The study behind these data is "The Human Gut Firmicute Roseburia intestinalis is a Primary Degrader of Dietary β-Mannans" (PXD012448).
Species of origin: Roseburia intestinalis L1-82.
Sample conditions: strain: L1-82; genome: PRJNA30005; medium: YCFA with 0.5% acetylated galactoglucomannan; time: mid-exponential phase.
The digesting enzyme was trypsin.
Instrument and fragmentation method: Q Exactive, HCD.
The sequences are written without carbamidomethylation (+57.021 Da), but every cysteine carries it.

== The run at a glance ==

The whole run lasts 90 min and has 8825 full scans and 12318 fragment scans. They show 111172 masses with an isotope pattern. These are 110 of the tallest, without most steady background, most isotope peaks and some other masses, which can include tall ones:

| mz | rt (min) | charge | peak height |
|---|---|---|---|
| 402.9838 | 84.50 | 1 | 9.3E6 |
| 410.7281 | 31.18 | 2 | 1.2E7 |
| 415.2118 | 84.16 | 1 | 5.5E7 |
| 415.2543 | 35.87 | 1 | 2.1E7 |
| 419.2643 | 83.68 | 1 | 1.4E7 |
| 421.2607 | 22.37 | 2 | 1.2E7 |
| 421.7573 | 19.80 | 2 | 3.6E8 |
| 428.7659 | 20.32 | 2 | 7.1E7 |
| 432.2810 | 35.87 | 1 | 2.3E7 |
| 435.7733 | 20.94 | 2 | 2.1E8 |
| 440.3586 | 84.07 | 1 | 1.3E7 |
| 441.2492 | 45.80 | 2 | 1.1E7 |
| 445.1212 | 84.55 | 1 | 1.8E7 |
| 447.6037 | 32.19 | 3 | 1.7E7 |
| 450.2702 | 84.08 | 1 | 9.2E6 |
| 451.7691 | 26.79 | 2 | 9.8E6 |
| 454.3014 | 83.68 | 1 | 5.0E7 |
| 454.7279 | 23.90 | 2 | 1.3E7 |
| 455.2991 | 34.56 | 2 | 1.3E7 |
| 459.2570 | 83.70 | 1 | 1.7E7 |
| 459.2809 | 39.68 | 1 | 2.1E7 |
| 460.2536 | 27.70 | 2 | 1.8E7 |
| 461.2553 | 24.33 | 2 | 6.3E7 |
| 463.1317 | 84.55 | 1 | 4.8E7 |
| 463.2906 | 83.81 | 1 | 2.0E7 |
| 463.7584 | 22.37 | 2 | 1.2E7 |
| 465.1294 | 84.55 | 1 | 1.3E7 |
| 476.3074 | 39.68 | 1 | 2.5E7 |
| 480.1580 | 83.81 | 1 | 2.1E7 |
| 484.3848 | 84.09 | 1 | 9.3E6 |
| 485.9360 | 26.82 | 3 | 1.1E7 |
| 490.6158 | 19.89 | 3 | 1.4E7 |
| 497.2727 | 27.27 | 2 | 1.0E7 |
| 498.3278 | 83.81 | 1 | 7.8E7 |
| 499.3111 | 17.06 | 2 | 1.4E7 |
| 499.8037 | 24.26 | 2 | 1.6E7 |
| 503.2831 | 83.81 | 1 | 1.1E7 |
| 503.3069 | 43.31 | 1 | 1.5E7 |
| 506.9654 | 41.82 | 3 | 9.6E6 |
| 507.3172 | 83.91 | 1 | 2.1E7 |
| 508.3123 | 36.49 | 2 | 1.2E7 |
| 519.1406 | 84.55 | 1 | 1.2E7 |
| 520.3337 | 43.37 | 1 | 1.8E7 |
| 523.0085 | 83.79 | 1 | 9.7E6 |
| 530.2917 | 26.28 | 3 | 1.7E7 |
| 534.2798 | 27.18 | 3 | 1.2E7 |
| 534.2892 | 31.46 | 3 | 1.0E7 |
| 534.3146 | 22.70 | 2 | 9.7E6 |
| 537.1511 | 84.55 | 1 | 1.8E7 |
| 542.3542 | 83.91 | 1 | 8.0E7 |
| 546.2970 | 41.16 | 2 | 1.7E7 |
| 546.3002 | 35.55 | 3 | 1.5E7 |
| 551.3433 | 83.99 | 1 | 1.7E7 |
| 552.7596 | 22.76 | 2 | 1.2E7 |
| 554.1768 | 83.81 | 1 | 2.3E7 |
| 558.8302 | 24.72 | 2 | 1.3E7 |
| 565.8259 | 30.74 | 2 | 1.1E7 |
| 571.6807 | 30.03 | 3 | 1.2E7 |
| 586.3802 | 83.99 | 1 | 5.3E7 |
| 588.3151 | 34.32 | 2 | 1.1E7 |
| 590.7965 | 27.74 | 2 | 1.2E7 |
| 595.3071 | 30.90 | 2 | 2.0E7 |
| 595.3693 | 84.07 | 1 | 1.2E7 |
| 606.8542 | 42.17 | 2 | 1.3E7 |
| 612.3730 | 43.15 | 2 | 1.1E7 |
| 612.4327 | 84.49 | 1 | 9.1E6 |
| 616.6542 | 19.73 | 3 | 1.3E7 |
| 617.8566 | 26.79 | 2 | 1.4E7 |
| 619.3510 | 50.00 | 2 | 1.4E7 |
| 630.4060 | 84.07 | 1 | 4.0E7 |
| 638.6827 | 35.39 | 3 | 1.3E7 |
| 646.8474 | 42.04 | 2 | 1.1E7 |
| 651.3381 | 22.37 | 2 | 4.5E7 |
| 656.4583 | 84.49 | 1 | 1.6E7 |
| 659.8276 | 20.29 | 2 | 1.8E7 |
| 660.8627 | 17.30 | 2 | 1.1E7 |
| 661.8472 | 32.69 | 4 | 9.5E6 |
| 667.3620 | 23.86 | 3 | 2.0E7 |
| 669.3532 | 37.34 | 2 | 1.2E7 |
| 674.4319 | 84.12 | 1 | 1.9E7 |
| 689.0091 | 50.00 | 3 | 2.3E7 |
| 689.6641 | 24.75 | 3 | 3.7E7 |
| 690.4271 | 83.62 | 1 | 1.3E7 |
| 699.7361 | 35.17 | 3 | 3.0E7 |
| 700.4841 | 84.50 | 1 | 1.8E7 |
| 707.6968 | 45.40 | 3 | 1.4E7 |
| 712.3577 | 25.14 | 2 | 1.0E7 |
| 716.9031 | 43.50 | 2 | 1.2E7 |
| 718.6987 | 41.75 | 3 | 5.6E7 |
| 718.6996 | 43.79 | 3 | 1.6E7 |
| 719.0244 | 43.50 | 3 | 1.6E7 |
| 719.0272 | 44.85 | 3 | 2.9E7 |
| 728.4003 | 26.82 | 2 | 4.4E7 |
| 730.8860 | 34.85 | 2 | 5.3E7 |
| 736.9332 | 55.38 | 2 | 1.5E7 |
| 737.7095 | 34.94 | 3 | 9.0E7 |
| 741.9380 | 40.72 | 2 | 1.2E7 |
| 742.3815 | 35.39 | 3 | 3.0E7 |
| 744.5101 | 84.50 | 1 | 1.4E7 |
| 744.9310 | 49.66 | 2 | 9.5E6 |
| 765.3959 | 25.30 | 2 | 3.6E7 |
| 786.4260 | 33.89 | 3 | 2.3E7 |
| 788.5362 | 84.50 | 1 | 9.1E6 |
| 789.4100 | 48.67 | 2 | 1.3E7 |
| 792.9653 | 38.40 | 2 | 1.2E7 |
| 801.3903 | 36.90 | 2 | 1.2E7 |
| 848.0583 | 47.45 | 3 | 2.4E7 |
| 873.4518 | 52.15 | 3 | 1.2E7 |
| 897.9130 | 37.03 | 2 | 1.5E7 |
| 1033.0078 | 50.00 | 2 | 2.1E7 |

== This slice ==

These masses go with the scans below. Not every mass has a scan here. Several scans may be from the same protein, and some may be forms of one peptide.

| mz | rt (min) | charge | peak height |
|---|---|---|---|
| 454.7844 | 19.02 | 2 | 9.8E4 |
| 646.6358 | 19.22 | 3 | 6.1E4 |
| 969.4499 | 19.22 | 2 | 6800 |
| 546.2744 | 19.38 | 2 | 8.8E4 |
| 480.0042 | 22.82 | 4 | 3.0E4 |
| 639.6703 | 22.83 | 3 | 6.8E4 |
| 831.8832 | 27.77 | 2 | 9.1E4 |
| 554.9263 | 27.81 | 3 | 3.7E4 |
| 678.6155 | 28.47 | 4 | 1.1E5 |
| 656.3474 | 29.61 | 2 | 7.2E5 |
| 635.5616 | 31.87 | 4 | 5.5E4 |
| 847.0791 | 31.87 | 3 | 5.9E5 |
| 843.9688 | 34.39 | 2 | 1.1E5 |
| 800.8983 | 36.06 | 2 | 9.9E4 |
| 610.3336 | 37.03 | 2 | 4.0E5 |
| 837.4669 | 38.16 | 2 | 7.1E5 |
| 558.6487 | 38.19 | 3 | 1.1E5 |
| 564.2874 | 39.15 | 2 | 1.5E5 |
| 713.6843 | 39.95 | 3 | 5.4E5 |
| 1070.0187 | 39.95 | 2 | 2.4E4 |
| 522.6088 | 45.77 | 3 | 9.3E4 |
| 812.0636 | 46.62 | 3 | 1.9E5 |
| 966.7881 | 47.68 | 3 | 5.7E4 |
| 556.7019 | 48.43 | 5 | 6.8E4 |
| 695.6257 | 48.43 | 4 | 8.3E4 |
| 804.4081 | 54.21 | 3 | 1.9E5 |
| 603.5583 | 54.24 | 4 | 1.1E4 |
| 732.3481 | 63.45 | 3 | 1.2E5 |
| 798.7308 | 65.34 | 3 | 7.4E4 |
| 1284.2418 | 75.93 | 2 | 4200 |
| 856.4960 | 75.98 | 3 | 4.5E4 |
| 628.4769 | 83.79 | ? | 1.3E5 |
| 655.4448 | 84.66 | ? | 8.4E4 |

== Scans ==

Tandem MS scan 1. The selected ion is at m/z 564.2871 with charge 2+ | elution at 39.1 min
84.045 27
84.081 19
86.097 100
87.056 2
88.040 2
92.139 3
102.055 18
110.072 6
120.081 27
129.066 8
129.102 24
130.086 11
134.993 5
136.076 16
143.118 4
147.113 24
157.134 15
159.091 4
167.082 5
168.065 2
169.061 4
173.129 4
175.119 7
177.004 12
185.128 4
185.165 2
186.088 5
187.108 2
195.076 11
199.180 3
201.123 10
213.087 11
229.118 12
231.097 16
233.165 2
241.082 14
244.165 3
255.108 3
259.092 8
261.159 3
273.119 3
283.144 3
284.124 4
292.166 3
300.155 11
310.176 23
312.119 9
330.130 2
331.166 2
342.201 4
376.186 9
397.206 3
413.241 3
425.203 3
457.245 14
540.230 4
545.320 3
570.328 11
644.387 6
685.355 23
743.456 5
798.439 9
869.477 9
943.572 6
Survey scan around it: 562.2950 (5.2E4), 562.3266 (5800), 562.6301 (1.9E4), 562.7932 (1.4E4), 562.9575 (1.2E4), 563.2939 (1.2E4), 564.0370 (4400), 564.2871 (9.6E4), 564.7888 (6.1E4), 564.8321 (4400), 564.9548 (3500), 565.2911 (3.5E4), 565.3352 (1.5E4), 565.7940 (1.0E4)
Interpretation: EEALDLFYK - very high, 99%
From: ABC transporter, solute-binding protein (RIL182_00839, A0AAQ2Z6A5)
Peak assignments: {"147.113": "y1", "310.176": "y2", "457.245": "y3", "570.328": "y4", "685.355": "y5", "798.439": "y6", "869.477": "y7", "259.092": "b2", "330.130": "b3", "129.102": "y1-H2O", "130.086": "y1-NH3", "292.166": "y2-H2O", "241.082": "b2-H2O", "312.119": "b3-H2O", "425.203": "b4-H2O", "540.230": "b5-H2O", "102.055": "a1", "231.097": "a2", "157.134": "AL-CO internal", "185.128": "AL internal", "201.123": "LD-CO internal", "229.118": "LD internal", "233.165": "LF-CO internal", "261.159": "LF internal", "300.155": "ALD internal", "342.201": "LDL internal", "376.186": "DLF internal", "413.241": "ALDL internal", "84.045": "Imm-E-H2O", "84.081": "Imm-K-NH3", "86.097": "Imm-L/I", "88.040": "Imm-D", "120.081": "Imm-F", "136.076": "Imm-Y"}

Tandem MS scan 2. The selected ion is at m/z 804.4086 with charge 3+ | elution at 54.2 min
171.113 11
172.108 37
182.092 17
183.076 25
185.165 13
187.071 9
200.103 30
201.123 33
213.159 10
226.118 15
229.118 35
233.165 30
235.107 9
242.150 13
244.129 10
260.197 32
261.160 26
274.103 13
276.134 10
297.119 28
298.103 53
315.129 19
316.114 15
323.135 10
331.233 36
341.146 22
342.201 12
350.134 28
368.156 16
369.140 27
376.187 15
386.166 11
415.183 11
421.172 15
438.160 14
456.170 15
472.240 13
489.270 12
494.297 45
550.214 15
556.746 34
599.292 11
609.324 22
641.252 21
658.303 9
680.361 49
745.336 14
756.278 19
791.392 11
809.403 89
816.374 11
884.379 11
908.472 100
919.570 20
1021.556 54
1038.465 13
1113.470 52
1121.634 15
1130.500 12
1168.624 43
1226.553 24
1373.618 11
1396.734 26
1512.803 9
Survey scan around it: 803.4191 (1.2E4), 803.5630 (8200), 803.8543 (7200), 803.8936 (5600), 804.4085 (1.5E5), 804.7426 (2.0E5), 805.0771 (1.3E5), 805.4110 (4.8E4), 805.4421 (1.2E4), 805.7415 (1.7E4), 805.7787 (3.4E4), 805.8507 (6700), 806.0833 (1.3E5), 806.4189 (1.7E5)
Interpretation: QADASADDKIDIFLVEADYALK - very high, 99%
From: ABC transporter, solute-binding protein (RIL182_00839, A0AAQ2Z6A5)
Peak assignments: {"260.197": "y2", "331.233": "y3", "494.297": "y4", "609.324": "y5", "680.361": "y6", "809.403": "y7", "908.472": "y8", "1021.556": "y9", "1168.624": "y10", "1396.734": "y12", "200.103": "b2", "315.129": "b3", "386.166": "b4", "1130.500": "b11", "791.392": "y7-H2O", "182.092": "b2-H2O", "183.076": "b2-NH3", "297.119": "b3-H2O", "298.103": "b3-NH3", "368.156": "b4-H2O", "369.140": "b4-NH3", "456.170": "b5-NH3", "641.252": "b7-H2O", "756.278": "b8-H2O", "884.379": "b9-H2O", "1113.470": "b11-NH3", "556.746": "b11-H2O²⁺", "1226.553": "b12-NH3", "1373.618": "b13-NH3", "172.108": "a2", "185.165": "LV-CO internal", "187.071": "AD internal", "201.123": "ID-CO internal", "213.159": "LV internal", "229.118": "ID internal", "233.165": "IF-CO internal", "235.107": "YA internal", "244.129": "DK internal", "261.160": "IF internal", "274.103": "DAS internal", "316.114": "EAD internal", "342.201": "IDI internal", "350.134": "ADY internal", "376.187": "DIF internal", "415.183": "VEAD internal", "421.172": "ADYA internal", "472.240": "DDKI internal", "489.270": "IDIF internal"}

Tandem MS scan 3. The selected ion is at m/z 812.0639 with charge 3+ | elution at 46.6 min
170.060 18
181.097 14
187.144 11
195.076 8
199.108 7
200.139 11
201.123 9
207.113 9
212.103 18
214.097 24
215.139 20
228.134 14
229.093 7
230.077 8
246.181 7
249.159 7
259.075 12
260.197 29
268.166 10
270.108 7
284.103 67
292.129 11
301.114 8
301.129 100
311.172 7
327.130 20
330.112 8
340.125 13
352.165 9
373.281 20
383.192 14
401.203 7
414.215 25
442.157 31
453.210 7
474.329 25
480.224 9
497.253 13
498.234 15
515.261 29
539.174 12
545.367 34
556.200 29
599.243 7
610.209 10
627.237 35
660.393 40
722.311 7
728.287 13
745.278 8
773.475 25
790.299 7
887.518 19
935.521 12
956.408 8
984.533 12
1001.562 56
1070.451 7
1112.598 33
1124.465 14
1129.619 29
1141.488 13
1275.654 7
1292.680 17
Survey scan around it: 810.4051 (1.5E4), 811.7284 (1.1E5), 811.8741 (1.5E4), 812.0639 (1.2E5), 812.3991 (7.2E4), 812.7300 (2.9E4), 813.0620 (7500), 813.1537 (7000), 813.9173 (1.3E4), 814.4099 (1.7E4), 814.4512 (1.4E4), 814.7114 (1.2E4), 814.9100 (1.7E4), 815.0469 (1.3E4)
Interpretation: WNITPNDDNAYQNNLDATLLK at M+1 - very high, 99%
From: ABC transporter, solute-binding protein (RIL182_00839, A0AAQ2Z6A5)
Peak assignments: {"260.197": "y2", "373.281": "y3", "187.144": "y3²⁺", "474.329": "y4", "545.367": "y5", "660.393": "y6", "773.475": "y7", "887.518": "y8", "1001.562": "y9", "1129.619": "y10", "1292.680": "y11", "301.129": "b2", "414.215": "b3", "515.261": "b4", "956.408": "b8", "1070.451": "b9", "1141.488": "b10", "984.533": "y9-NH3", "1112.598": "y10-NH3", "1275.654": "y11-NH3", "284.103": "b2-NH3", "497.253": "b4-H2O", "498.234": "b4-NH3", "1124.465": "b10-NH3", "181.097": "TP-H2O internal", "199.108": "TP internal", "200.139": "NI-CO internal", "212.103": "PN internal", "215.139": "IT internal", "228.134": "NI internal", "229.093": "NN internal", "230.077": "ND internal", "292.129": "YQ internal", "301.114": "DNA internal", "327.130": "PND internal", "401.203": "LDAT internal", "442.157": "PNDD internal", "556.200": "PNDDN internal", "627.237": "PNDDNA internal"}

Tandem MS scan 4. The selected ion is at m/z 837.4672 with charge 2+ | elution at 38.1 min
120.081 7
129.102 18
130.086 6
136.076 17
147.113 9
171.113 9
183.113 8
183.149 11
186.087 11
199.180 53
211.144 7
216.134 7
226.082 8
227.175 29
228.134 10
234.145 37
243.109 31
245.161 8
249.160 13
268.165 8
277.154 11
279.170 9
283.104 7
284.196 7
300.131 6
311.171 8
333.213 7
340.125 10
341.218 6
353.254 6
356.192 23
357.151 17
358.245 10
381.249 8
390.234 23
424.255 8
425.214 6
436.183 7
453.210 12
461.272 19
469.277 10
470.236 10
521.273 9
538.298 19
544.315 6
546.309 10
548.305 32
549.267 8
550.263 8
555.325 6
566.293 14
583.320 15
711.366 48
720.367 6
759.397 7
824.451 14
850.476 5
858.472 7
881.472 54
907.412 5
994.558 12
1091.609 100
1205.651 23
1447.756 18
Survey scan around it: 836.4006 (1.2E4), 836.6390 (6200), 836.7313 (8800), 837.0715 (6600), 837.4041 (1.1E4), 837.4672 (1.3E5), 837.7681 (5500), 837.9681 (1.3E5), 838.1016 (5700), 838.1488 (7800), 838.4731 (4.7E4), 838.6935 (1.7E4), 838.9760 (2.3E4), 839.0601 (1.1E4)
Interpretation: ILGGQNPLGIYSAGVSK - very high, 99%
From: ABC transporter, solute-binding protein (RIL182_00839, A0AAQ2Z6A5)
Peak assignments: {"147.113": "y1", "234.145": "y2", "333.213": "y3", "390.234": "y4", "461.272": "y5", "548.305": "y6", "711.366": "y7", "824.451": "y8", "881.472": "y9", "994.558": "y10", "1091.609": "y11", "546.309": "y11²⁺", "1205.651": "y12", "1447.756": "y15", "227.175": "b2", "284.196": "b3", "341.218": "b4", "469.277": "b5", "583.320": "b6", "850.476": "b9", "129.102": "y1-H2O", "130.086": "y1-NH3", "216.134": "y2-H2O", "566.293": "b6-NH3", "199.180": "a2", "555.325": "a6", "171.113": "LG internal", "183.149": "PL-CO internal", "186.087": "GQ internal", "211.144": "PL internal", "228.134": "LGG internal", "243.109": "QN internal", "249.160": "IY-CO internal", "268.165": "PLG internal", "277.154": "IY internal", "300.131": "GQN internal", "356.192": "LGGQ internal", "357.151": "GGQN internal", "381.249": "PLGI internal", "544.315": "PLGIY internal", "136.076": "Imm-Y"}

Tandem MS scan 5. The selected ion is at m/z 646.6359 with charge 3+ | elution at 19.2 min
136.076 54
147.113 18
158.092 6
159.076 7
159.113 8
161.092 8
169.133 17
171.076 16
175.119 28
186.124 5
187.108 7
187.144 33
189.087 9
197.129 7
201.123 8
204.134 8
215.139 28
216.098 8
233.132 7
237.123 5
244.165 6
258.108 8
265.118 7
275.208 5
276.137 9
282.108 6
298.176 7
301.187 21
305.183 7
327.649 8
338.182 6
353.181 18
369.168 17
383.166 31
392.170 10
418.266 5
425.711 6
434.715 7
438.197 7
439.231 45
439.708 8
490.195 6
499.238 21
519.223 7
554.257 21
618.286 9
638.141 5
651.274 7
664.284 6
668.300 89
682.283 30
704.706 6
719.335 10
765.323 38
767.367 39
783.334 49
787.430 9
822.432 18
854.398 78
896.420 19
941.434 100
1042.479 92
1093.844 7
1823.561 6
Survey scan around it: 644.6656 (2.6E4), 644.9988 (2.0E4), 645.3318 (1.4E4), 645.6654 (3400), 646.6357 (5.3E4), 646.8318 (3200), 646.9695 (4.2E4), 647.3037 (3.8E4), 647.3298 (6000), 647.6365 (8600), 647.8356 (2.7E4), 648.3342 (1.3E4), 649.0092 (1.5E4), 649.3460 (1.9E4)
Interpretation: M[Oxidation]KDAGYTITSSVNDTYR - very high, 99%
From: ABC transporter, solute-binding protein (RIL182_00839, A0AAQ2Z6A5)
Peak assignments: {"175.119": "y1", "338.182": "y2", "439.231": "y3", "554.257": "y4", "668.300": "y5", "767.367": "y6", "854.398": "y7", "941.434": "y8", "1042.479": "y9", "276.137": "b2", "519.223": "b5", "682.283": "b6", "783.334": "b7", "392.170": "b7²⁺", "896.420": "b8", "499.238": "b9²⁺", "158.092": "y1-NH3", "651.274": "y5-NH3", "618.286": "b6-CH4SO", "719.335": "b7-CH4SO", "765.323": "b7-H2O", "383.166": "b7-H2O²⁺", "439.708": "b8-H2O²⁺", "159.113": "SV-CO internal", "161.092": "TS-CO internal", "171.076": "TS-H2O internal", "187.108": "SV internal", "187.144": "TI-CO internal", "189.087": "TS internal", "197.129": "TI-H2O internal", "215.139": "TI internal", "237.123": "YT-CO internal", "265.118": "YT internal", "136.076": "Imm-Y"}

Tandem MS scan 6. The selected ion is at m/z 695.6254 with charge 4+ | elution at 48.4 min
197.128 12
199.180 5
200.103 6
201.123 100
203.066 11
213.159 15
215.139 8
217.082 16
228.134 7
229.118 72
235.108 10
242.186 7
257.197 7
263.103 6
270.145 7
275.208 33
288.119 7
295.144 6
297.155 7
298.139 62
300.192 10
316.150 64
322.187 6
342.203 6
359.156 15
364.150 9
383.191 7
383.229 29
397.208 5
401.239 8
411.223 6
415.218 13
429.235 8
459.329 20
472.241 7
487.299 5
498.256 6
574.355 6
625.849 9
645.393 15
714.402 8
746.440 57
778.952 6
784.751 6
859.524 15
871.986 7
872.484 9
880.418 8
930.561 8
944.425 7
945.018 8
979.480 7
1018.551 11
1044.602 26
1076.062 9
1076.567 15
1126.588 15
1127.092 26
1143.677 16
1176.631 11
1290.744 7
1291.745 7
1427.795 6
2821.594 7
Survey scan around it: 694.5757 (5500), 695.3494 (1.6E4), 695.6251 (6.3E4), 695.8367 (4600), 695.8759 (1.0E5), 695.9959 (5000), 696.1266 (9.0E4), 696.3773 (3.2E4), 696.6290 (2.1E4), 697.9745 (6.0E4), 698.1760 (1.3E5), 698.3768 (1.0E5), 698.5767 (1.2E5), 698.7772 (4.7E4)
Interpretation: LDSLVTDFFADKHFVNAITADAIKK - very high, 99%
From: Minor structural protein (RIL182_02243, C7GC04)
Peak assignments: {"275.208": "y2", "459.329": "y4", "574.355": "y5", "645.393": "y6", "746.440": "y7", "859.524": "y8", "930.561": "y9", "1044.602": "y10", "1143.677": "y11", "1290.744": "y12", "1427.795": "y13", "714.402": "y13²⁺", "945.018": "y17²⁺", "1018.551": "y18²⁺", "1076.062": "y19²⁺", "1126.588": "y20²⁺", "229.118": "b2", "316.150": "b3", "429.235": "b4", "257.197": "y2-H2O", "298.139": "b3-H2O", "411.223": "b4-H2O", "201.123": "a2", "401.239": "a4", "197.128": "IT-H2O internal", "203.066": "DS internal", "213.159": "LV internal", "215.139": "IT internal", "217.082": "TD internal", "235.108": "DF-CO internal", "242.186": "IK internal", "263.103": "DF internal", "288.119": "TAD internal", "295.144": "FF internal", "300.192": "SLV internal", "359.156": "TADA internal", "364.150": "TDF internal", "415.218": "DSLV internal", "1076.567": "y19²⁺ iso1", "1127.092": "y20²⁺ iso1", "1291.745": "y12 iso1"}

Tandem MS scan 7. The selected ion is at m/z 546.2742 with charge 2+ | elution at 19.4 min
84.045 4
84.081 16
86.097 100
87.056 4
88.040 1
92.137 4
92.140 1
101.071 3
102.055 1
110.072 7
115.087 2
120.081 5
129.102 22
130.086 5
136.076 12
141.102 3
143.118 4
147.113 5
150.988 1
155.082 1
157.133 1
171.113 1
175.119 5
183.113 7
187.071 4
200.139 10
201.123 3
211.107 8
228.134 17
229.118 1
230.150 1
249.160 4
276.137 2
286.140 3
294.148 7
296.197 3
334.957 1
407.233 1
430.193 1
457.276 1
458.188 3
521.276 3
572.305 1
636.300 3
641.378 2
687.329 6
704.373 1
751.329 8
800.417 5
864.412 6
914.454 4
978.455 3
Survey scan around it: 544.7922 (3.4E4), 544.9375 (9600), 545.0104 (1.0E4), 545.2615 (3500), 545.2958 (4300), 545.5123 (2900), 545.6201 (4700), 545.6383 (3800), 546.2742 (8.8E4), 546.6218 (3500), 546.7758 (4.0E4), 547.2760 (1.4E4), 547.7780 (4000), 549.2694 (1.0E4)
Interpretation: INIDDNIM[Oxidation]K - very high, 99%
From: ABC transporter, solute-binding protein (RIL182_00839, A0AAQ2Z6A5)
Peak assignments: {"147.113": "y1", "294.148": "y2", "407.233": "y3", "521.276": "y4", "636.300": "y5", "751.329": "y6", "864.412": "y7", "978.455": "y8", "228.134": "b2", "129.102": "y1-H2O", "130.086": "y1-NH3", "230.150": "y2-CH4SO", "276.137": "y2-H2O", "457.276": "y4-CH4SO", "572.305": "y5-CH4SO", "687.329": "y6-CH4SO", "800.417": "y7-CH4SO", "914.454": "y8-CH4SO", "211.107": "b2-NH3", "200.139": "a2", "201.123": "ID-CO internal", "229.118": "ID internal", "458.188": "NIDD internal", "84.081": "Imm-K-NH3", "86.097": "Imm-L/I", "87.056": "Imm-N", "88.040": "Imm-D"}

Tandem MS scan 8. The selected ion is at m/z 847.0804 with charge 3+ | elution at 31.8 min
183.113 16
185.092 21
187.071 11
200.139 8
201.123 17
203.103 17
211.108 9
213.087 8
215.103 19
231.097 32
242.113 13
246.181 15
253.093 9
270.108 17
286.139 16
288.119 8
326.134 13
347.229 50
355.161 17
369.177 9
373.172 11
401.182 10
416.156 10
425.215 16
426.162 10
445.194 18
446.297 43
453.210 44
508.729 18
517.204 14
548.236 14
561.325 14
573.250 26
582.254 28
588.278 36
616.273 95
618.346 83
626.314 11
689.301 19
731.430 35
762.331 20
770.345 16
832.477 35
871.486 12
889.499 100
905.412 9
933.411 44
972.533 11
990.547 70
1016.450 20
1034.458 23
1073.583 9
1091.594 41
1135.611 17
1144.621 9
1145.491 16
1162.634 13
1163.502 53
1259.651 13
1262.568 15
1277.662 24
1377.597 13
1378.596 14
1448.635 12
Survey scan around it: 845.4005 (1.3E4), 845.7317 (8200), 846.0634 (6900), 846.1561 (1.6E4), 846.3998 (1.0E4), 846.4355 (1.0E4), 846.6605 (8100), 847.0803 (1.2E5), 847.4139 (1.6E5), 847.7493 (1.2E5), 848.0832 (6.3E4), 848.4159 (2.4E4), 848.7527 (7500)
Interpretation: VTDHYPGYTEVDATTGTIGDVTVK - very high, 99%
From: ABC transporter, solute-binding protein (RIL182_00839, A0AAQ2Z6A5)
Peak assignments: {"246.181": "y2", "347.229": "y3", "446.297": "y4", "561.325": "y5", "618.346": "y6", "731.430": "y7", "832.477": "y8", "889.499": "y9", "990.547": "y10", "1091.594": "y11", "1162.634": "y12", "1277.662": "y13", "201.123": "b2", "453.210": "b4", "616.273": "b5", "770.345": "b7", "933.411": "b8", "1034.458": "b9", "1163.502": "b10", "582.254": "b10²⁺", "1262.568": "b11", "1377.597": "b12", "689.301": "b12²⁺", "1448.635": "b13", "871.486": "y9-H2O", "972.533": "y10-H2O", "1073.583": "y11-H2O", "1144.621": "y12-H2O", "1259.651": "y13-H2O", "183.113": "b2-H2O", "1016.450": "b9-H2O", "508.729": "b9-H2O²⁺", "1145.491": "b10-H2O", "573.250": "b10-H2O²⁺", "425.215": "a4", "588.278": "a5", "905.412": "a8", "185.092": "TT-H2O internal", "187.071": "DA internal", "203.103": "TT internal", "213.087": "TE-H2O internal", "215.103": "VD internal", "231.097": "TE internal", "253.093": "DH internal", "270.108": "DAT-H2O internal", "286.139": "VDA internal", "288.119": "DAT internal", "373.172": "GDVT internal", "416.156": "DHY internal", "445.194": "TEVD internal", "517.204": "TDHY internal", "548.236": "PGYTE internal", "1378.596": "b12 iso1"}

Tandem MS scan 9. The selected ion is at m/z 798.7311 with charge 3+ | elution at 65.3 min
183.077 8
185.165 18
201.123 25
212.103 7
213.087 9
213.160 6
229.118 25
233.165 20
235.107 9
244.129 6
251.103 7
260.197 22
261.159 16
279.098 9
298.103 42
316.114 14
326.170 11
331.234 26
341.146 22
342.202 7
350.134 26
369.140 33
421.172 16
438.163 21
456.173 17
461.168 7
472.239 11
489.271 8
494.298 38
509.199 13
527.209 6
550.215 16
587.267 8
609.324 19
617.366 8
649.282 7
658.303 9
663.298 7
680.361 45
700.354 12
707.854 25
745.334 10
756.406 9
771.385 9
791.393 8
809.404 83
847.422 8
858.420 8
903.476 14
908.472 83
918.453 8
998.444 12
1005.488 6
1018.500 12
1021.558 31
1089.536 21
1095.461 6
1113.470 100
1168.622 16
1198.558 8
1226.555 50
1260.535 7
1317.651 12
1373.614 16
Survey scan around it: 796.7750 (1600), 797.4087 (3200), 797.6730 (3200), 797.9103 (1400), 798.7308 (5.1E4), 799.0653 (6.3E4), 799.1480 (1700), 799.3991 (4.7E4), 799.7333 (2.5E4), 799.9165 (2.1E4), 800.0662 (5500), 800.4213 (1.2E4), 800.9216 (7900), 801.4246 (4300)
Relative to scan 2, this peptide measures about 17.03 Da lighter. Recurring here: that scan's y3, y4, y5, y6, y7, y8, y9 and y10. Shifted by that mass: that scan's b2 to 183.077, b3 to 298.103, b4 to 369.140, b11 to 1113.470.
Interpretation: [Gln->pyro-Glu]-QADASADDKIDIFLVEADYALK - very high, 99%
From: ABC transporter, solute-binding protein (RIL182_00839, A0AAQ2Z6A5)
Peak assignments: {"260.197": "y2", "331.234": "y3", "494.298": "y4", "609.324": "y5", "680.361": "y6", "809.404": "y7", "908.472": "y8", "1021.558": "y9", "1168.622": "y10", "183.077": "b2", "298.103": "b3", "369.140": "b4", "456.173": "b5", "527.209": "b6", "998.444": "b10", "1113.470": "b11", "1226.555": "b12", "1373.614": "b13", "791.393": "y7-H2O", "438.163": "b5-H2O", "509.199": "b6-H2O", "1095.461": "b11-H2O", "341.146": "a4", "1198.558": "a12", "185.165": "LV-CO internal", "201.123": "ID-CO internal", "213.160": "LV internal", "229.118": "ID internal", "233.165": "IF-CO internal", "235.107": "YA internal", "244.129": "DK internal", "251.103": "DY-CO internal", "261.159": "IF internal", "279.098": "DY internal", "316.114": "EAD internal", "342.202": "IDI internal", "350.134": "ADY internal", "421.172": "ADYA internal", "472.239": "DDKI internal", "489.271": "IDIF internal"}

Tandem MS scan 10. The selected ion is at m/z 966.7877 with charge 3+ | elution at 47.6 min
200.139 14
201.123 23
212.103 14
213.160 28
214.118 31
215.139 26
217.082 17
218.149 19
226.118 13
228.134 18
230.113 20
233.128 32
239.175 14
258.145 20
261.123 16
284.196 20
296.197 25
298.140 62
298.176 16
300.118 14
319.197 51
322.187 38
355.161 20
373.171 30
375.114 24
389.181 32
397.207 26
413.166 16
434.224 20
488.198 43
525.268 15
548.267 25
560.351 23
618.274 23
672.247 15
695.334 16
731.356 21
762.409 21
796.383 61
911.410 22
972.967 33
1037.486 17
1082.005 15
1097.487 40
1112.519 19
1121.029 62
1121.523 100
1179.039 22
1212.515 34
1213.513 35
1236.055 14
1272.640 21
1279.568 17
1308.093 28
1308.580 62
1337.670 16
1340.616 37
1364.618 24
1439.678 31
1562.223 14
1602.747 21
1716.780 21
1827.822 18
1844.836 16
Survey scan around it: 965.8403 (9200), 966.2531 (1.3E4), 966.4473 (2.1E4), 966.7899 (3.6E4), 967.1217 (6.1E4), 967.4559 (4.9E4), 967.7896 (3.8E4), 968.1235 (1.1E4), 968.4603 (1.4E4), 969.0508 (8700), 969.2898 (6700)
Interpretation: AVLGSDDPAEVQNYVKDWDTFNDTAK - very high, 99%
From: ABC transporter, solute-binding protein (RIL182_00839, A0AAQ2Z6A5)
Peak assignments: {"218.149": "y2", "319.197": "y3", "434.224": "y4", "548.267": "y5", "695.334": "y6", "796.383": "y7", "911.410": "y8", "1097.487": "y9", "1212.515": "y10", "1340.616": "y11", "1439.678": "y12", "1602.747": "y13", "1716.780": "y14", "1844.836": "y15", "1121.029": "y19²⁺", "1236.055": "y21²⁺", "1279.568": "y22²⁺", "1364.618": "y24²⁺", "284.196": "b3", "200.139": "y2-H2O", "201.123": "y2-NH3", "1827.822": "y15-NH3", "1112.519": "y19-NH3²⁺", "525.268": "b6-H2O", "258.145": "LGS internal", "298.140": "PAE internal", "373.171": "LGSD internal", "375.114": "GSDD internal", "397.207": "PAEV internal", "413.166": "DPAE internal", "1121.523": "y19²⁺ iso1", "1213.513": "y10 iso1"}

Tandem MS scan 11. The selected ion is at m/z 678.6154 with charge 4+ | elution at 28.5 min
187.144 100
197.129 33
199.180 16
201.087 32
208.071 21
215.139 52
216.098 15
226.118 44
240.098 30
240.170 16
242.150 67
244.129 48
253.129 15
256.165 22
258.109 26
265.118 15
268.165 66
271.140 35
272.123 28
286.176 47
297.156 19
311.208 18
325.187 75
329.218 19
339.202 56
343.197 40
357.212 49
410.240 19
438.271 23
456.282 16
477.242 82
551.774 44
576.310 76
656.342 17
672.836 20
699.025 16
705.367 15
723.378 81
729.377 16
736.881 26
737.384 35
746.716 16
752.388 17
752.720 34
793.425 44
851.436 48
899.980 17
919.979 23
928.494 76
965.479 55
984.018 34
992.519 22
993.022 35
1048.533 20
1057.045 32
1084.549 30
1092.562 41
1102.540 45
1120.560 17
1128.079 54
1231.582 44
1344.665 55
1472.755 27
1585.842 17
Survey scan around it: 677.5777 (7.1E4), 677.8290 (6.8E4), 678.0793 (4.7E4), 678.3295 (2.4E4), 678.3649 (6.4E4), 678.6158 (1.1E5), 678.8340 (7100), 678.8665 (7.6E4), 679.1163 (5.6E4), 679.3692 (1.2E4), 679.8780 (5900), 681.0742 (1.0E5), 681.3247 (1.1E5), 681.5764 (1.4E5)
Interpretation: VAATIAAEQGNVIKLEHNQFVSTNR at M+1 - very high, 99%
From: threonine ammonia-lyase (ilvA, C7GEW0)
Peak assignments: {"477.242": "y4", "576.310": "y5", "723.378": "y6", "851.436": "y7", "965.479": "y8", "1102.540": "y9", "551.774": "y9²⁺", "1231.582": "y10", "1344.665": "y11", "672.836": "y11²⁺", "1472.755": "y12", "736.881": "y12²⁺", "1585.842": "y13", "793.425": "y13²⁺", "899.980": "y15²⁺", "928.494": "y16²⁺", "992.519": "y17²⁺", "1057.045": "y18²⁺", "1092.562": "y19²⁺", "1128.079": "y20²⁺", "752.388": "y20³⁺", "242.150": "b3", "343.197": "b4", "456.282": "b5", "705.367": "y6-H2O", "919.979": "y16-NH3²⁺", "1048.533": "y18-NH3²⁺", "325.187": "b4-H2O", "438.271": "b5-H2O", "187.144": "TI-CO internal", "197.129": "TI-H2O internal", "201.087": "AE internal", "215.139": "TI internal", "216.098": "TN internal", "226.118": "AAT-H2O internal", "240.098": "EQ-H2O internal", "244.129": "AAT internal", "256.165": "IAA internal", "258.109": "EQ internal", "268.165": "ATI-H2O internal", "271.140": "GNV internal", "272.123": "AAE internal", "286.176": "ATI internal", "357.212": "AATI internal", "737.384": "y12²⁺ iso1", "752.720": "y20³⁺ iso1", "993.022": "y17²⁺ iso1"}

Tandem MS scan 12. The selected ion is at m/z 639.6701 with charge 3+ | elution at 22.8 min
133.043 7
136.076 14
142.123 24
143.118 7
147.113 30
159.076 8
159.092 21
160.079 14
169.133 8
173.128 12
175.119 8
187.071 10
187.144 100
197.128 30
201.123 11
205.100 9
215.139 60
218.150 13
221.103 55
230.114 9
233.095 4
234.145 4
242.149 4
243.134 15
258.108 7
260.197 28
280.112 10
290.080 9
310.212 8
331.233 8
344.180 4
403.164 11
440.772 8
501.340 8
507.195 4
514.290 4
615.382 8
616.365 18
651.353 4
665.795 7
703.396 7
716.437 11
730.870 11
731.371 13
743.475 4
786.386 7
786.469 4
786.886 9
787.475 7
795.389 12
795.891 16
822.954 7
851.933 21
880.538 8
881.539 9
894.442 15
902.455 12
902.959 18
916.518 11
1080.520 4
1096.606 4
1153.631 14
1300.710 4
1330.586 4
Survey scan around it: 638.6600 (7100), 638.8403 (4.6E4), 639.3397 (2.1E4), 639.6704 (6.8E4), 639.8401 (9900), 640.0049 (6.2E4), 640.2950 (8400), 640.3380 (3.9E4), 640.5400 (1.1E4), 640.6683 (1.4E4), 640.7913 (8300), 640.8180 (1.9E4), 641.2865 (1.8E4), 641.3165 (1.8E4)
Interpretation: ITLECFGTDHKNQIIK - very high, 99%
From: threonine ammonia-lyase (ilvA, C7GEW0)
Peak assignments: {"147.113": "y1", "260.197": "y2", "187.144": "y3²⁺", "501.340": "y4", "615.382": "y5", "743.475": "y6", "880.538": "y7", "440.772": "y7²⁺", "1096.606": "y9", "1153.631": "y10", "1300.710": "y11", "730.870": "y12²⁺", "795.389": "y13²⁺", "851.933": "y14²⁺", "902.455": "y15²⁺", "215.139": "b2", "786.386": "y13-H2O²⁺", "197.128": "b2-H2O", "310.212": "b3-H2O", "159.076": "GT internal", "242.149": "QI internal", "243.134": "LE internal", "290.080": "EC internal", "344.180": "TLE internal", "403.164": "LEC internal", "133.043": "Imm-C(cam)", "731.371": "y12²⁺ iso1", "786.886": "y13-H2O²⁺ iso1", "795.891": "y13²⁺ iso1", "902.959": "y15²⁺ iso1"}

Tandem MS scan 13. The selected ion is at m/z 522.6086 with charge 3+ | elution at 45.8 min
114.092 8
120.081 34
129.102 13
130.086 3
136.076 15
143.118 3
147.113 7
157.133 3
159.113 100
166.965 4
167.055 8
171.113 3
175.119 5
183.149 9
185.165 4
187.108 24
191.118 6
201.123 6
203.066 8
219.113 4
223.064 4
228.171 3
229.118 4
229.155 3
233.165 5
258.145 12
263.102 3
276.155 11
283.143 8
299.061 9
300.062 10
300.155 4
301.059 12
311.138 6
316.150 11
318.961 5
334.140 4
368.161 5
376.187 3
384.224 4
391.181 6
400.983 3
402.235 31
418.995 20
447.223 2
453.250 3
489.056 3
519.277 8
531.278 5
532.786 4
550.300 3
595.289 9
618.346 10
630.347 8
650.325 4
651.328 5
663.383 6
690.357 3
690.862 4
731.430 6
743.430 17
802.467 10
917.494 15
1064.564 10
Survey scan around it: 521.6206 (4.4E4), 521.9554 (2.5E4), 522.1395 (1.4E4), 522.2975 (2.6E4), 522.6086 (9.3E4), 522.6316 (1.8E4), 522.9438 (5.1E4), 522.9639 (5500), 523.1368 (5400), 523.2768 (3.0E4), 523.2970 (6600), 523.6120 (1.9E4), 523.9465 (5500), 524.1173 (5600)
Interpretation: SVSDLFDAIVKDEK - very high, 99%
From: Minor structural protein (RIL182_02243, C7GC04)
Peak assignments: {"147.113": "y1", "276.155": "y2", "391.181": "y3", "519.277": "y4", "618.346": "y5", "731.430": "y6", "802.467": "y7", "917.494": "y8", "1064.564": "y9", "532.786": "y9²⁺", "690.357": "y12²⁺", "187.108": "b2", "129.102": "y1-H2O", "130.086": "y1-NH3", "258.145": "y2-H2O", "159.113": "a2", "201.123": "DL-CO internal", "203.066": "SD internal", "228.171": "VK internal", "229.118": "DL internal", "263.102": "FD internal", "300.155": "DAI internal", "316.150": "SDL internal", "334.140": "FDA internal", "376.187": "DLF internal", "447.223": "LFDA internal", "120.081": "Imm-F", "690.862": "y12²⁺ iso1"}

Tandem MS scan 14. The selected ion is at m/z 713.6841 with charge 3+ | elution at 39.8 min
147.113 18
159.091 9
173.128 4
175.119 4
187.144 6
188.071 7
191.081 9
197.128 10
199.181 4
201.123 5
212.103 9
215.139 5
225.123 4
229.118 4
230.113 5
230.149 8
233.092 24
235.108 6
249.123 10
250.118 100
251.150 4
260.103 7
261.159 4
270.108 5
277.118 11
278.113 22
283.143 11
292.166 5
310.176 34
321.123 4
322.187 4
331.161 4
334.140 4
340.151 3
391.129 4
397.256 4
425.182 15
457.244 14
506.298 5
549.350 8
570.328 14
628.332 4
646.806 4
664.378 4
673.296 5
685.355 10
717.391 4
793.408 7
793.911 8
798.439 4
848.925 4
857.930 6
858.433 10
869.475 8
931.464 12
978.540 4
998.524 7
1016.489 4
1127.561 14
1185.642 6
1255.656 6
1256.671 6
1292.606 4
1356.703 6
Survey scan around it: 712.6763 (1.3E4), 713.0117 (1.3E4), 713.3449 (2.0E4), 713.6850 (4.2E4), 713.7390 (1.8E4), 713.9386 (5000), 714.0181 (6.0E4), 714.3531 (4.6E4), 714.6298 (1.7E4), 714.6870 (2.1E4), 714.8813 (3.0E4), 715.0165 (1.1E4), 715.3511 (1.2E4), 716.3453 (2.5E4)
Relative to scan 1, the neutral mass is about 1011.47 Da heavier. Recurring here: scan 1's y1, y2, y3, y4, y5, y6 and y7.
Interpretation: NYFEGTATKEEALDLFYK - very high, 99%
From: ABC transporter, solute-binding protein (RIL182_00839, A0AAQ2Z6A5)
Peak assignments: {"147.113": "y1", "310.176": "y2", "457.244": "y3", "570.328": "y4", "685.355": "y5", "798.439": "y6", "869.475": "y7", "998.524": "y8", "1127.561": "y9", "1255.656": "y10", "628.332": "y10²⁺", "1356.703": "y11", "793.408": "y14²⁺", "857.930": "y15²⁺", "931.464": "y16²⁺", "278.113": "b2", "425.182": "b3", "292.166": "y2-H2O", "848.925": "y15-H2O²⁺", "260.103": "b2-H2O", "250.118": "a2", "201.123": "LD-CO internal", "212.103": "GTA-H2O internal", "229.118": "LD internal", "230.113": "GTA internal", "230.149": "TK internal", "249.123": "FE-CO internal", "261.159": "LF internal", "277.118": "FE internal", "331.161": "GTAT internal", "334.140": "FEG internal", "793.911": "y14²⁺ iso1", "858.433": "y15²⁺ iso1"}

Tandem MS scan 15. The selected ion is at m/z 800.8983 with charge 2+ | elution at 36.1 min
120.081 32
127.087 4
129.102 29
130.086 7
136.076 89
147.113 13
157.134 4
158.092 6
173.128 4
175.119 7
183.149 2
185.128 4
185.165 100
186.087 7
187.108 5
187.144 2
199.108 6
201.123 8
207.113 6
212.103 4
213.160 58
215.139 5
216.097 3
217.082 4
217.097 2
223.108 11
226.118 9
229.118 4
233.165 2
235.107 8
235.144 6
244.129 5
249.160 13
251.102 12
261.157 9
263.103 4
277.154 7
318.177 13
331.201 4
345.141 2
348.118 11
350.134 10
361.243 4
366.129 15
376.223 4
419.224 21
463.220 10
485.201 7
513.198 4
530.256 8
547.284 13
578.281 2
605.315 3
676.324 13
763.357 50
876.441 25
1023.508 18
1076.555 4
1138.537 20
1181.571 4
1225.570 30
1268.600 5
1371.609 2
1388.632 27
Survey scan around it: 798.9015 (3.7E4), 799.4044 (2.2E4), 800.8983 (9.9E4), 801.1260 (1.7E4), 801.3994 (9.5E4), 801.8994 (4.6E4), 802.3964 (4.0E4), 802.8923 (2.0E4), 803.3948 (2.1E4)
Interpretation: LVYSDFLSEQTGNK - very high, 99%
From: threonine ammonia-lyase (ilvA, C7GEW0)
Peak assignments: {"147.113": "y1", "261.157": "y2", "318.177": "y3", "419.224": "y4", "547.284": "y5", "676.324": "y6", "763.357": "y7", "876.441": "y8", "1023.508": "y9", "1138.537": "y10", "1225.570": "y11", "1388.632": "y12", "213.160": "b2", "376.223": "b3", "578.281": "b5", "129.102": "y1-H2O", "130.086": "y1-NH3", "244.129": "y2-NH3", "530.256": "y5-NH3", "1371.609": "y12-NH3", "185.165": "a2", "173.128": "LS-CO internal", "201.123": "LS internal", "217.082": "SE internal", "223.108": "YS-CO internal", "235.107": "DF-CO internal", "251.102": "YS internal", "263.103": "DF internal", "345.141": "SEQ internal", "348.118": "YSD-H2O internal", "350.134": "SDF internal", "366.129": "YSD internal", "463.220": "SDFL internal", "513.198": "YSDF internal", "120.081": "Imm-F", "136.076": "Imm-Y"}

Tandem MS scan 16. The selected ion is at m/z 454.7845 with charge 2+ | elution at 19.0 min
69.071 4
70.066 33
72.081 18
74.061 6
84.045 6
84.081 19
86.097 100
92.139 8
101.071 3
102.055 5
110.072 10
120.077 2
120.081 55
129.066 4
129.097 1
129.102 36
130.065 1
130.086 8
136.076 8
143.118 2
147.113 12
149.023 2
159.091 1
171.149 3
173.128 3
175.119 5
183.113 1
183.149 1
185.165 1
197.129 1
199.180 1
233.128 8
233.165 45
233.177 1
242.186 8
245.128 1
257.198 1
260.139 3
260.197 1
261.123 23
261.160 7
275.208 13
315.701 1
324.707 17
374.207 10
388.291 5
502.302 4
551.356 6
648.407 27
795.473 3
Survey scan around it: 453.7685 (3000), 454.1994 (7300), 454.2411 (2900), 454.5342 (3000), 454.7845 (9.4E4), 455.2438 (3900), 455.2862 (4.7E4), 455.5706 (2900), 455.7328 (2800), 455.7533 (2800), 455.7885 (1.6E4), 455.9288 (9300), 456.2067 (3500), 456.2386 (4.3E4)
Interpretation: IFPYIKK - very high, 99%
From: threonine ammonia-lyase (ilvA, C7GEW0)
Peak assignments: {"147.113": "y1", "275.208": "y2", "388.291": "y3", "551.356": "y4", "648.407": "y5", "324.707": "y5²⁺", "795.473": "y6", "261.160": "b2", "129.102": "y1-H2O", "130.086": "y1-NH3", "257.198": "y2-H2O", "233.165": "a2", "233.128": "PY-CO internal", "242.186": "IK internal", "245.128": "FP internal", "261.123": "PY internal", "374.207": "PYI internal", "502.302": "PYIK internal", "70.066": "Imm-P", "84.081": "Imm-K-NH3", "86.097": "Imm-L/I", "120.081": "Imm-F", "136.076": "Imm-Y"}

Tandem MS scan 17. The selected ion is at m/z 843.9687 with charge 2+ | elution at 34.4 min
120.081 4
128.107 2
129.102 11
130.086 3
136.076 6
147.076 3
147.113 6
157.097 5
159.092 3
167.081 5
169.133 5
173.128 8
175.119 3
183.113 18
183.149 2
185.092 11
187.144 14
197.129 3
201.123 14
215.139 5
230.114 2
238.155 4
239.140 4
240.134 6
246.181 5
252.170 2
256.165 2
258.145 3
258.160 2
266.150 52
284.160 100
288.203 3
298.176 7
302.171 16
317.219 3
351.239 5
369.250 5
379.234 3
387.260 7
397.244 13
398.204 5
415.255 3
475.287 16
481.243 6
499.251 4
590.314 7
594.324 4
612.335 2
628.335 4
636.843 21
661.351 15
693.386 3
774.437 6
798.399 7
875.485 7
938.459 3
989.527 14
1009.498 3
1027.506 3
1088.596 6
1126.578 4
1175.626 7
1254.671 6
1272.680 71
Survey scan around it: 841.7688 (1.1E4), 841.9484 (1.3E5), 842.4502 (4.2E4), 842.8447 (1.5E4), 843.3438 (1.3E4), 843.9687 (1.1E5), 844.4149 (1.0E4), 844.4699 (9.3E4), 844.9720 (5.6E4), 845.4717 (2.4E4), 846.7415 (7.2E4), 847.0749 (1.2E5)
Interpretation: VTTLPSVNTIADGTAVK - very high, 99%
From: threonine ammonia-lyase (ilvA, C7GEW0)
Peak assignments: {"147.113": "y1", "246.181": "y2", "317.219": "y3", "475.287": "y5", "590.314": "y6", "661.351": "y7", "774.437": "y8", "875.485": "y9", "989.527": "y10", "1088.596": "y11", "1175.626": "y12", "1272.680": "y13", "636.843": "y13²⁺", "693.386": "y14²⁺", "201.123": "b2", "302.171": "b3", "415.255": "b4", "129.102": "y1-H2O", "130.086": "y1-NH3", "1254.671": "y13-H2O", "628.335": "y13-NH3²⁺", "183.113": "b2-H2O", "284.160": "b3-H2O", "397.244": "b4-H2O", "173.128": "a2", "387.260": "a4", "157.097": "PS-CO internal", "167.081": "PS-H2O internal", "185.092": "PS internal", "187.144": "TL-CO internal", "197.129": "TL-H2O internal", "215.139": "TL internal", "230.114": "GTA internal", "298.176": "LPS internal", "398.204": "PSVN internal", "499.251": "PSVNT internal", "612.335": "PSVNTI internal"}

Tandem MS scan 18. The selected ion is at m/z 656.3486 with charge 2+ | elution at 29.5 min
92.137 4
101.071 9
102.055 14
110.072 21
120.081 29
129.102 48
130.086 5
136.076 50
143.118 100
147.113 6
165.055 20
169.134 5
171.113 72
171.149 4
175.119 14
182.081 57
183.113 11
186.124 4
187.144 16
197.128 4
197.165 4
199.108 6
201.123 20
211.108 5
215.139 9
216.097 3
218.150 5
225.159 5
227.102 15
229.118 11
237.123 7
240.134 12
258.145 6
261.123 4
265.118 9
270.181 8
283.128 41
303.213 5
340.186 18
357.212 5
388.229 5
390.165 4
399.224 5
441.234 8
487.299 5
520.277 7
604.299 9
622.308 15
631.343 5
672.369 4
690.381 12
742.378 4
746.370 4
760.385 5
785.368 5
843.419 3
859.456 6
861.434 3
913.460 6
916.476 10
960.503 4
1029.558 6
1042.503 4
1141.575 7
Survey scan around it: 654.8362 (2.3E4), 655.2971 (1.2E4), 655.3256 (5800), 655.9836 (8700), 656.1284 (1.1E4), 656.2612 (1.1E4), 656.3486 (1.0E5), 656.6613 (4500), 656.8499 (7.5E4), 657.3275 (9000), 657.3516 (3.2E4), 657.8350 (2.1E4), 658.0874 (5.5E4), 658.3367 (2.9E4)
Interpretation: AVVEKYPELTY - very high, 99%
From: ABC transporter, solute-binding protein (RIL182_00839, A0AAQ2Z6A5)
Peak assignments: {"182.081": "y1", "283.128": "y2", "622.308": "y5", "785.368": "y6", "913.460": "y7", "1042.503": "y8", "1141.575": "y9", "171.113": "b2", "270.181": "b3", "399.224": "b4", "690.381": "b6", "916.476": "b8", "1029.558": "b9", "265.118": "y2-H2O", "604.299": "y5-H2O", "672.369": "b6-H2O", "143.118": "a2", "187.144": "LT-CO internal", "197.128": "LT-H2O internal", "199.108": "PE-CO internal", "201.123": "VE-CO internal", "211.108": "VE-H2O internal", "215.139": "LT internal", "227.102": "PE internal", "229.118": "VE internal", "240.134": "EK-H2O internal", "258.145": "EK internal", "261.123": "YP internal", "340.186": "PEL internal", "357.212": "VEK internal", "390.165": "YPE internal", "441.234": "PELT internal", "520.277": "VEKY internal", "102.055": "Imm-E", "136.076": "Imm-Y"}

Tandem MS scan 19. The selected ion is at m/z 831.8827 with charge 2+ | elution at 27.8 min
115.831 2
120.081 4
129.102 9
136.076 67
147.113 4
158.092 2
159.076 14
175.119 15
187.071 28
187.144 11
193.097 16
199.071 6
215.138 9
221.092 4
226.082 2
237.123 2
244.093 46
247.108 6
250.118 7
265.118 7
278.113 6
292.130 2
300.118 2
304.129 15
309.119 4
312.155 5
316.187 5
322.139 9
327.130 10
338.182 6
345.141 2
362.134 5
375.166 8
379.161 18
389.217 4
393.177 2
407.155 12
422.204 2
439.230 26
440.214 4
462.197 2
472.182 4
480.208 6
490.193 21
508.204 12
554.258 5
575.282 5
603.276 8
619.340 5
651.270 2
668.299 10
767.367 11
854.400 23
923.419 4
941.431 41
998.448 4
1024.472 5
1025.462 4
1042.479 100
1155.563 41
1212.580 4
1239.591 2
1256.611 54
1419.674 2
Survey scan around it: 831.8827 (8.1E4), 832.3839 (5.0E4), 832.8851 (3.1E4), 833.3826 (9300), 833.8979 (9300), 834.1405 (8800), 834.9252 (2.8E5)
Against scan 5, this peptide measures about 275.14 Da lighter. Shared peaks include scan 5's y2, y3, y4, y5, y6, y7, y8 and y9. Shifted by that mass: that scan's b5 to 244.093 (b3 here), b6 to 407.155 (b4 here), b7 to 508.204 (b5 here).
Interpretation: DAGYTITSSVNDTYR - very high, 99%
From: ABC transporter, solute-binding protein (RIL182_00839, A0AAQ2Z6A5)
Peak assignments: {"175.119": "y1", "338.182": "y2", "439.230": "y3", "554.258": "y4", "668.299": "y5", "767.367": "y6", "854.400": "y7", "941.431": "y8", "1042.479": "y9", "1155.563": "y10", "1256.611": "y11", "1419.674": "y12", "187.071": "b2", "244.093": "b3", "407.155": "b4", "508.204": "b5", "158.092": "y1-NH3", "422.204": "y3-NH3", "651.270": "y5-NH3", "923.419": "y8-H2O", "1024.472": "y9-H2O", "1025.462": "y9-NH3", "1239.591": "y11-NH3", "226.082": "b3-H2O", "490.193": "b5-H2O", "603.276": "b6-H2O", "159.076": "a2", "379.161": "a4", "480.208": "a5", "187.144": "TI-CO internal", "193.097": "GY-CO internal", "215.138": "TI internal", "221.092": "GY internal", "237.123": "YT-CO internal", "247.108": "YT-H2O internal", "265.118": "YT internal", "292.130": "AGY internal", "304.129": "GYT-H2O internal", "316.187": "TIT internal", "322.139": "GYT internal", "393.177": "AGYT internal", "136.076": "Imm-Y"}

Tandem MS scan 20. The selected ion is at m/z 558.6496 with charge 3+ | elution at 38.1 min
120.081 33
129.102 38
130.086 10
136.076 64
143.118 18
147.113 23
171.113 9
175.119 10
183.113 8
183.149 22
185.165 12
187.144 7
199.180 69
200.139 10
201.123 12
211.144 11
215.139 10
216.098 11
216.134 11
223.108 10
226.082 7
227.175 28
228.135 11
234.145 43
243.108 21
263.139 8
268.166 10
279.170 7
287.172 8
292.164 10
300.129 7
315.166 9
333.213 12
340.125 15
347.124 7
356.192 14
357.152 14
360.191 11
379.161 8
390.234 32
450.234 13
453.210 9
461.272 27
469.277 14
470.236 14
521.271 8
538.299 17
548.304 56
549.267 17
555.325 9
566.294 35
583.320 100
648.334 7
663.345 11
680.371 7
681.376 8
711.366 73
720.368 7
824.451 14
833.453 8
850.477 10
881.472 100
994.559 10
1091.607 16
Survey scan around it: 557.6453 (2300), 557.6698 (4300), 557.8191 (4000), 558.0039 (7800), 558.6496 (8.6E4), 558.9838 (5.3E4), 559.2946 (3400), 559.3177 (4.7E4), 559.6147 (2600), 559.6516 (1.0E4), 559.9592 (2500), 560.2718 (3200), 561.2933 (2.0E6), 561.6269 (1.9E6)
The same neutral mass as scan 4, at another charge and at about the same time. Recurring here: that scan's y4, y5, y6, y7, y8, y9, y10 and y11.
Interpretation: ILGGQNPLGIYSAGVSK - very high, 99%
From: ABC transporter, solute-binding protein (RIL182_00839, A0AAQ2Z6A5)
Peak assignments: {"147.113": "y1", "234.145": "y2", "333.213": "y3", "390.234": "y4", "461.272": "y5", "548.304": "y6", "711.366": "y7", "824.451": "y8", "881.472": "y9", "994.559": "y10", "1091.607": "y11", "227.175": "b2", "469.277": "b5", "583.320": "b6", "680.371": "b7", "850.477": "b9", "129.102": "y1-H2O", "130.086": "y1-NH3", "216.134": "y2-H2O", "566.294": "b6-NH3", "663.345": "b7-NH3", "833.453": "b9-NH3", "199.180": "a2", "555.325": "a6", "143.118": "LG-CO internal", "171.113": "LG internal", "183.149": "PL-CO internal", "211.144": "PL internal", "216.098": "SAG internal", "228.135": "LGG internal", "243.108": "QN internal", "268.166": "PLG internal", "300.129": "GQN internal", "315.166": "SAGV internal", "356.192": "LGGQ internal", "357.152": "GGQN internal", "379.161": "YSAG internal", "136.076": "Imm-Y"}

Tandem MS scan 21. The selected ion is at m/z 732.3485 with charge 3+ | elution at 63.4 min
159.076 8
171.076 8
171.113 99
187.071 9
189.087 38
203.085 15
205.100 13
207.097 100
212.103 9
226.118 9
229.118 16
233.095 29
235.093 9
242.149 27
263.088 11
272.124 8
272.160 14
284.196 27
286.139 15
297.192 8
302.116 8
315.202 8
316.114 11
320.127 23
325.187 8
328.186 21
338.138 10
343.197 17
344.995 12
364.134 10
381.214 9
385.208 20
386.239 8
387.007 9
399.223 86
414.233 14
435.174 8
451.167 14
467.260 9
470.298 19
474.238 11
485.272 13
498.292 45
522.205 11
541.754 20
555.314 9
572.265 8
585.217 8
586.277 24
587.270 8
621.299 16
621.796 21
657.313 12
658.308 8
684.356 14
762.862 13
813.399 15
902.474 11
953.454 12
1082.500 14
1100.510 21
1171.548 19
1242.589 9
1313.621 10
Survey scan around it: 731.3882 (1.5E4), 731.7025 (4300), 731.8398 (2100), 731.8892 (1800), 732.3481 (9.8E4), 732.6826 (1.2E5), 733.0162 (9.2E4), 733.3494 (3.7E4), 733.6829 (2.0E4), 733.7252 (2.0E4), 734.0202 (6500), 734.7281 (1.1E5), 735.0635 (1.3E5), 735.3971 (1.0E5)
Interpretation: unknown

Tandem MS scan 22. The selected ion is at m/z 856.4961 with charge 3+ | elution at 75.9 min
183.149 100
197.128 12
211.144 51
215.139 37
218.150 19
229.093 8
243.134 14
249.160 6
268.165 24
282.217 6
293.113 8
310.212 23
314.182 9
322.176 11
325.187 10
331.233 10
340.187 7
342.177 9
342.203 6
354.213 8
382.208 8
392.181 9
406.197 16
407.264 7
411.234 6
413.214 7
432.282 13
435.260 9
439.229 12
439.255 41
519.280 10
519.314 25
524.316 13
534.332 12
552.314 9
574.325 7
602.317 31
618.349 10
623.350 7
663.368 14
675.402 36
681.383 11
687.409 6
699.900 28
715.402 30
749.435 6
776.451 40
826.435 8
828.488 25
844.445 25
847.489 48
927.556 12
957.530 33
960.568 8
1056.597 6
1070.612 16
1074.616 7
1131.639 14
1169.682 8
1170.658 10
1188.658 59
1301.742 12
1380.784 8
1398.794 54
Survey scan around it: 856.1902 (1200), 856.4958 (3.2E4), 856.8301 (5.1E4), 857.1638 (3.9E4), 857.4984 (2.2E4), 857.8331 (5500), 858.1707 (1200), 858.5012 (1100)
Interpretation: ELPLVEYILVPIGGGGLATGVSTLAK - very high, 99%
From: threonine ammonia-lyase (ilvA, C7GEW0)
Peak assignments: {"218.150": "y2", "331.233": "y3", "432.282": "y4", "519.314": "y5", "675.402": "y7", "776.451": "y8", "847.489": "y9", "960.568": "y10", "1074.616": "y12", "1131.639": "y13", "1188.658": "y14", "1301.742": "y15", "1398.794": "y16", "699.900": "y16²⁺", "749.435": "y17²⁺", "243.134": "b2", "340.187": "b3", "681.383": "b6", "844.445": "b7", "957.530": "b8", "1070.612": "b9", "1169.682": "b10", "1056.597": "y12-H2O", "1170.658": "y14-H2O", "1380.784": "y16-H2O", "322.176": "b3-H2O", "435.260": "b4-H2O", "534.332": "b5-H2O", "663.368": "b6-H2O", "826.435": "b7-H2O", "215.139": "a2", "183.149": "LP-CO internal", "197.128": "VP internal", "211.144": "LP internal", "229.093": "GGGG internal", "268.165": "PIG internal", "293.113": "EY internal", "310.212": "PLV internal", "325.187": "PIGG internal", "342.203": "LVE internal", "382.208": "PIGGG internal", "392.181": "VEY internal", "406.197": "EYI internal", "439.229": "PIGGGG internal", "439.255": "PLVE internal", "519.280": "EYIL internal", "602.317": "PLVEY internal", "715.402": "PLVEYI internal"}

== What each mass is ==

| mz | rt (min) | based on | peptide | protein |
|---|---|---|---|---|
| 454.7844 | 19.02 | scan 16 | IFPYIKK | ilvA |
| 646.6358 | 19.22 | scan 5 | M[Oxidation]KDAGYTITSSVNDTYR | ABC transporter, solute-binding protein (A0AAQ2Z6A5) |
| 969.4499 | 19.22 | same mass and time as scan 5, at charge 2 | M[Oxidation]KDAGYTITSSVNDTYR | ABC transporter, solute-binding protein (A0AAQ2Z6A5) |
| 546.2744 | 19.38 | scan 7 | INIDDNIM[Oxidation]K | ABC transporter, solute-binding protein (A0AAQ2Z6A5) |
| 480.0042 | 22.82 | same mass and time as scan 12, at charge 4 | ITLECFGTDHKNQIIK | ilvA |
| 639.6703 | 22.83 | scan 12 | ITLECFGTDHKNQIIK | ilvA |
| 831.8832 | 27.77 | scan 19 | DAGYTITSSVNDTYR | ABC transporter, solute-binding protein (A0AAQ2Z6A5) |
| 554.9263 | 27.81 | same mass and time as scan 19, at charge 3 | DAGYTITSSVNDTYR | ABC transporter, solute-binding protein (A0AAQ2Z6A5) |
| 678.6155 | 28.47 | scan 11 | VAATIAAEQGNVIKLEHNQFVSTNR at M+1 | ilvA |
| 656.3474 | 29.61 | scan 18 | AVVEKYPELTY | ABC transporter, solute-binding protein (A0AAQ2Z6A5) |
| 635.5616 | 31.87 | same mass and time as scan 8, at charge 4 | VTDHYPGYTEVDATTGTIGDVTVK | ABC transporter, solute-binding protein (A0AAQ2Z6A5) |
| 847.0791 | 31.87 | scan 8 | VTDHYPGYTEVDATTGTIGDVTVK | ABC transporter, solute-binding protein (A0AAQ2Z6A5) |
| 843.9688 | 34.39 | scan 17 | VTTLPSVNTIADGTAVK | ilvA |
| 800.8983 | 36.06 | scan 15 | LVYSDFLSEQTGNK | ilvA |
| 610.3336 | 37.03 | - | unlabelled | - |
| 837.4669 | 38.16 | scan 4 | ILGGQNPLGIYSAGVSK | ABC transporter, solute-binding protein (A0AAQ2Z6A5) |
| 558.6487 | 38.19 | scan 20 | ILGGQNPLGIYSAGVSK | ABC transporter, solute-binding protein (A0AAQ2Z6A5) |
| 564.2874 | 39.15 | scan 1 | EEALDLFYK | ABC transporter, solute-binding protein (A0AAQ2Z6A5) |
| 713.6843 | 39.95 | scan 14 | NYFEGTATKEEALDLFYK | ABC transporter, solute-binding protein (A0AAQ2Z6A5) |
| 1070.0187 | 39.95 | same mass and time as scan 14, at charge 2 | NYFEGTATKEEALDLFYK | ABC transporter, solute-binding protein (A0AAQ2Z6A5) |
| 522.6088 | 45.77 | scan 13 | SVSDLFDAIVKDEK | Minor structural protein (C7GC04) |
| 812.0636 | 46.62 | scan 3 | WNITPNDDNAYQNNLDATLLK at M+1 | ABC transporter, solute-binding protein (A0AAQ2Z6A5) |
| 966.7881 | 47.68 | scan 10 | AVLGSDDPAEVQNYVKDWDTFNDTAK | ABC transporter, solute-binding protein (A0AAQ2Z6A5) |
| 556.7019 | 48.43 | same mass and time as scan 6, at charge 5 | LDSLVTDFFADKHFVNAITADAIKK | Minor structural protein (C7GC04) |
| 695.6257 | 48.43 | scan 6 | LDSLVTDFFADKHFVNAITADAIKK | Minor structural protein (C7GC04) |
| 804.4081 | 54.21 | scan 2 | QADASADDKIDIFLVEADYALK | ABC transporter, solute-binding protein (A0AAQ2Z6A5) |
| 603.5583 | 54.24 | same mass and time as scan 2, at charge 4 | QADASADDKIDIFLVEADYALK | ABC transporter, solute-binding protein (A0AAQ2Z6A5) |
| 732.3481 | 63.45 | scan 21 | unlabelled | - |
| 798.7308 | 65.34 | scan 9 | [Gln->pyro-Glu]-QADASADDKIDIFLVEADYALK | ABC transporter, solute-binding protein (A0AAQ2Z6A5) |
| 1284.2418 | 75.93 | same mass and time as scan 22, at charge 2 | ELPLVEYILVPIGGGGLATGVSTLAK | ilvA |
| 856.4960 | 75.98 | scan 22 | ELPLVEYILVPIGGGGLATGVSTLAK | ilvA |
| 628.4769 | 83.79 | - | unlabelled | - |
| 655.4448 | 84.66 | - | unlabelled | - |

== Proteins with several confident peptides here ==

- Scans 1, 2, 3, 4, 5, 7, 8, 9, 10, 14, 18, 19 and 20: 11 peptides of ABC transporter, solute-binding protein (RIL182_00839, A0AAQ2Z6A5). These scans cover residues 86-152, 211-236, 238-254, 270-278, 411-427 and 450-478 of its 478 residues.
- Scans 6 and 13: 2 peptides of Minor structural protein (RIL182_02243, C7GC04). These scans cover residues 100-124 and 139-152 of its 216 residues.
- Scans 11, 12, 15, 16, 17 and 22: 6 peptides of threonine ammonia-lyase (ilvA, C7GEW0). These scans cover residues 25-38, 167-192, 220-236, 242-248, 342-366 and 374-389 of its 405 residues.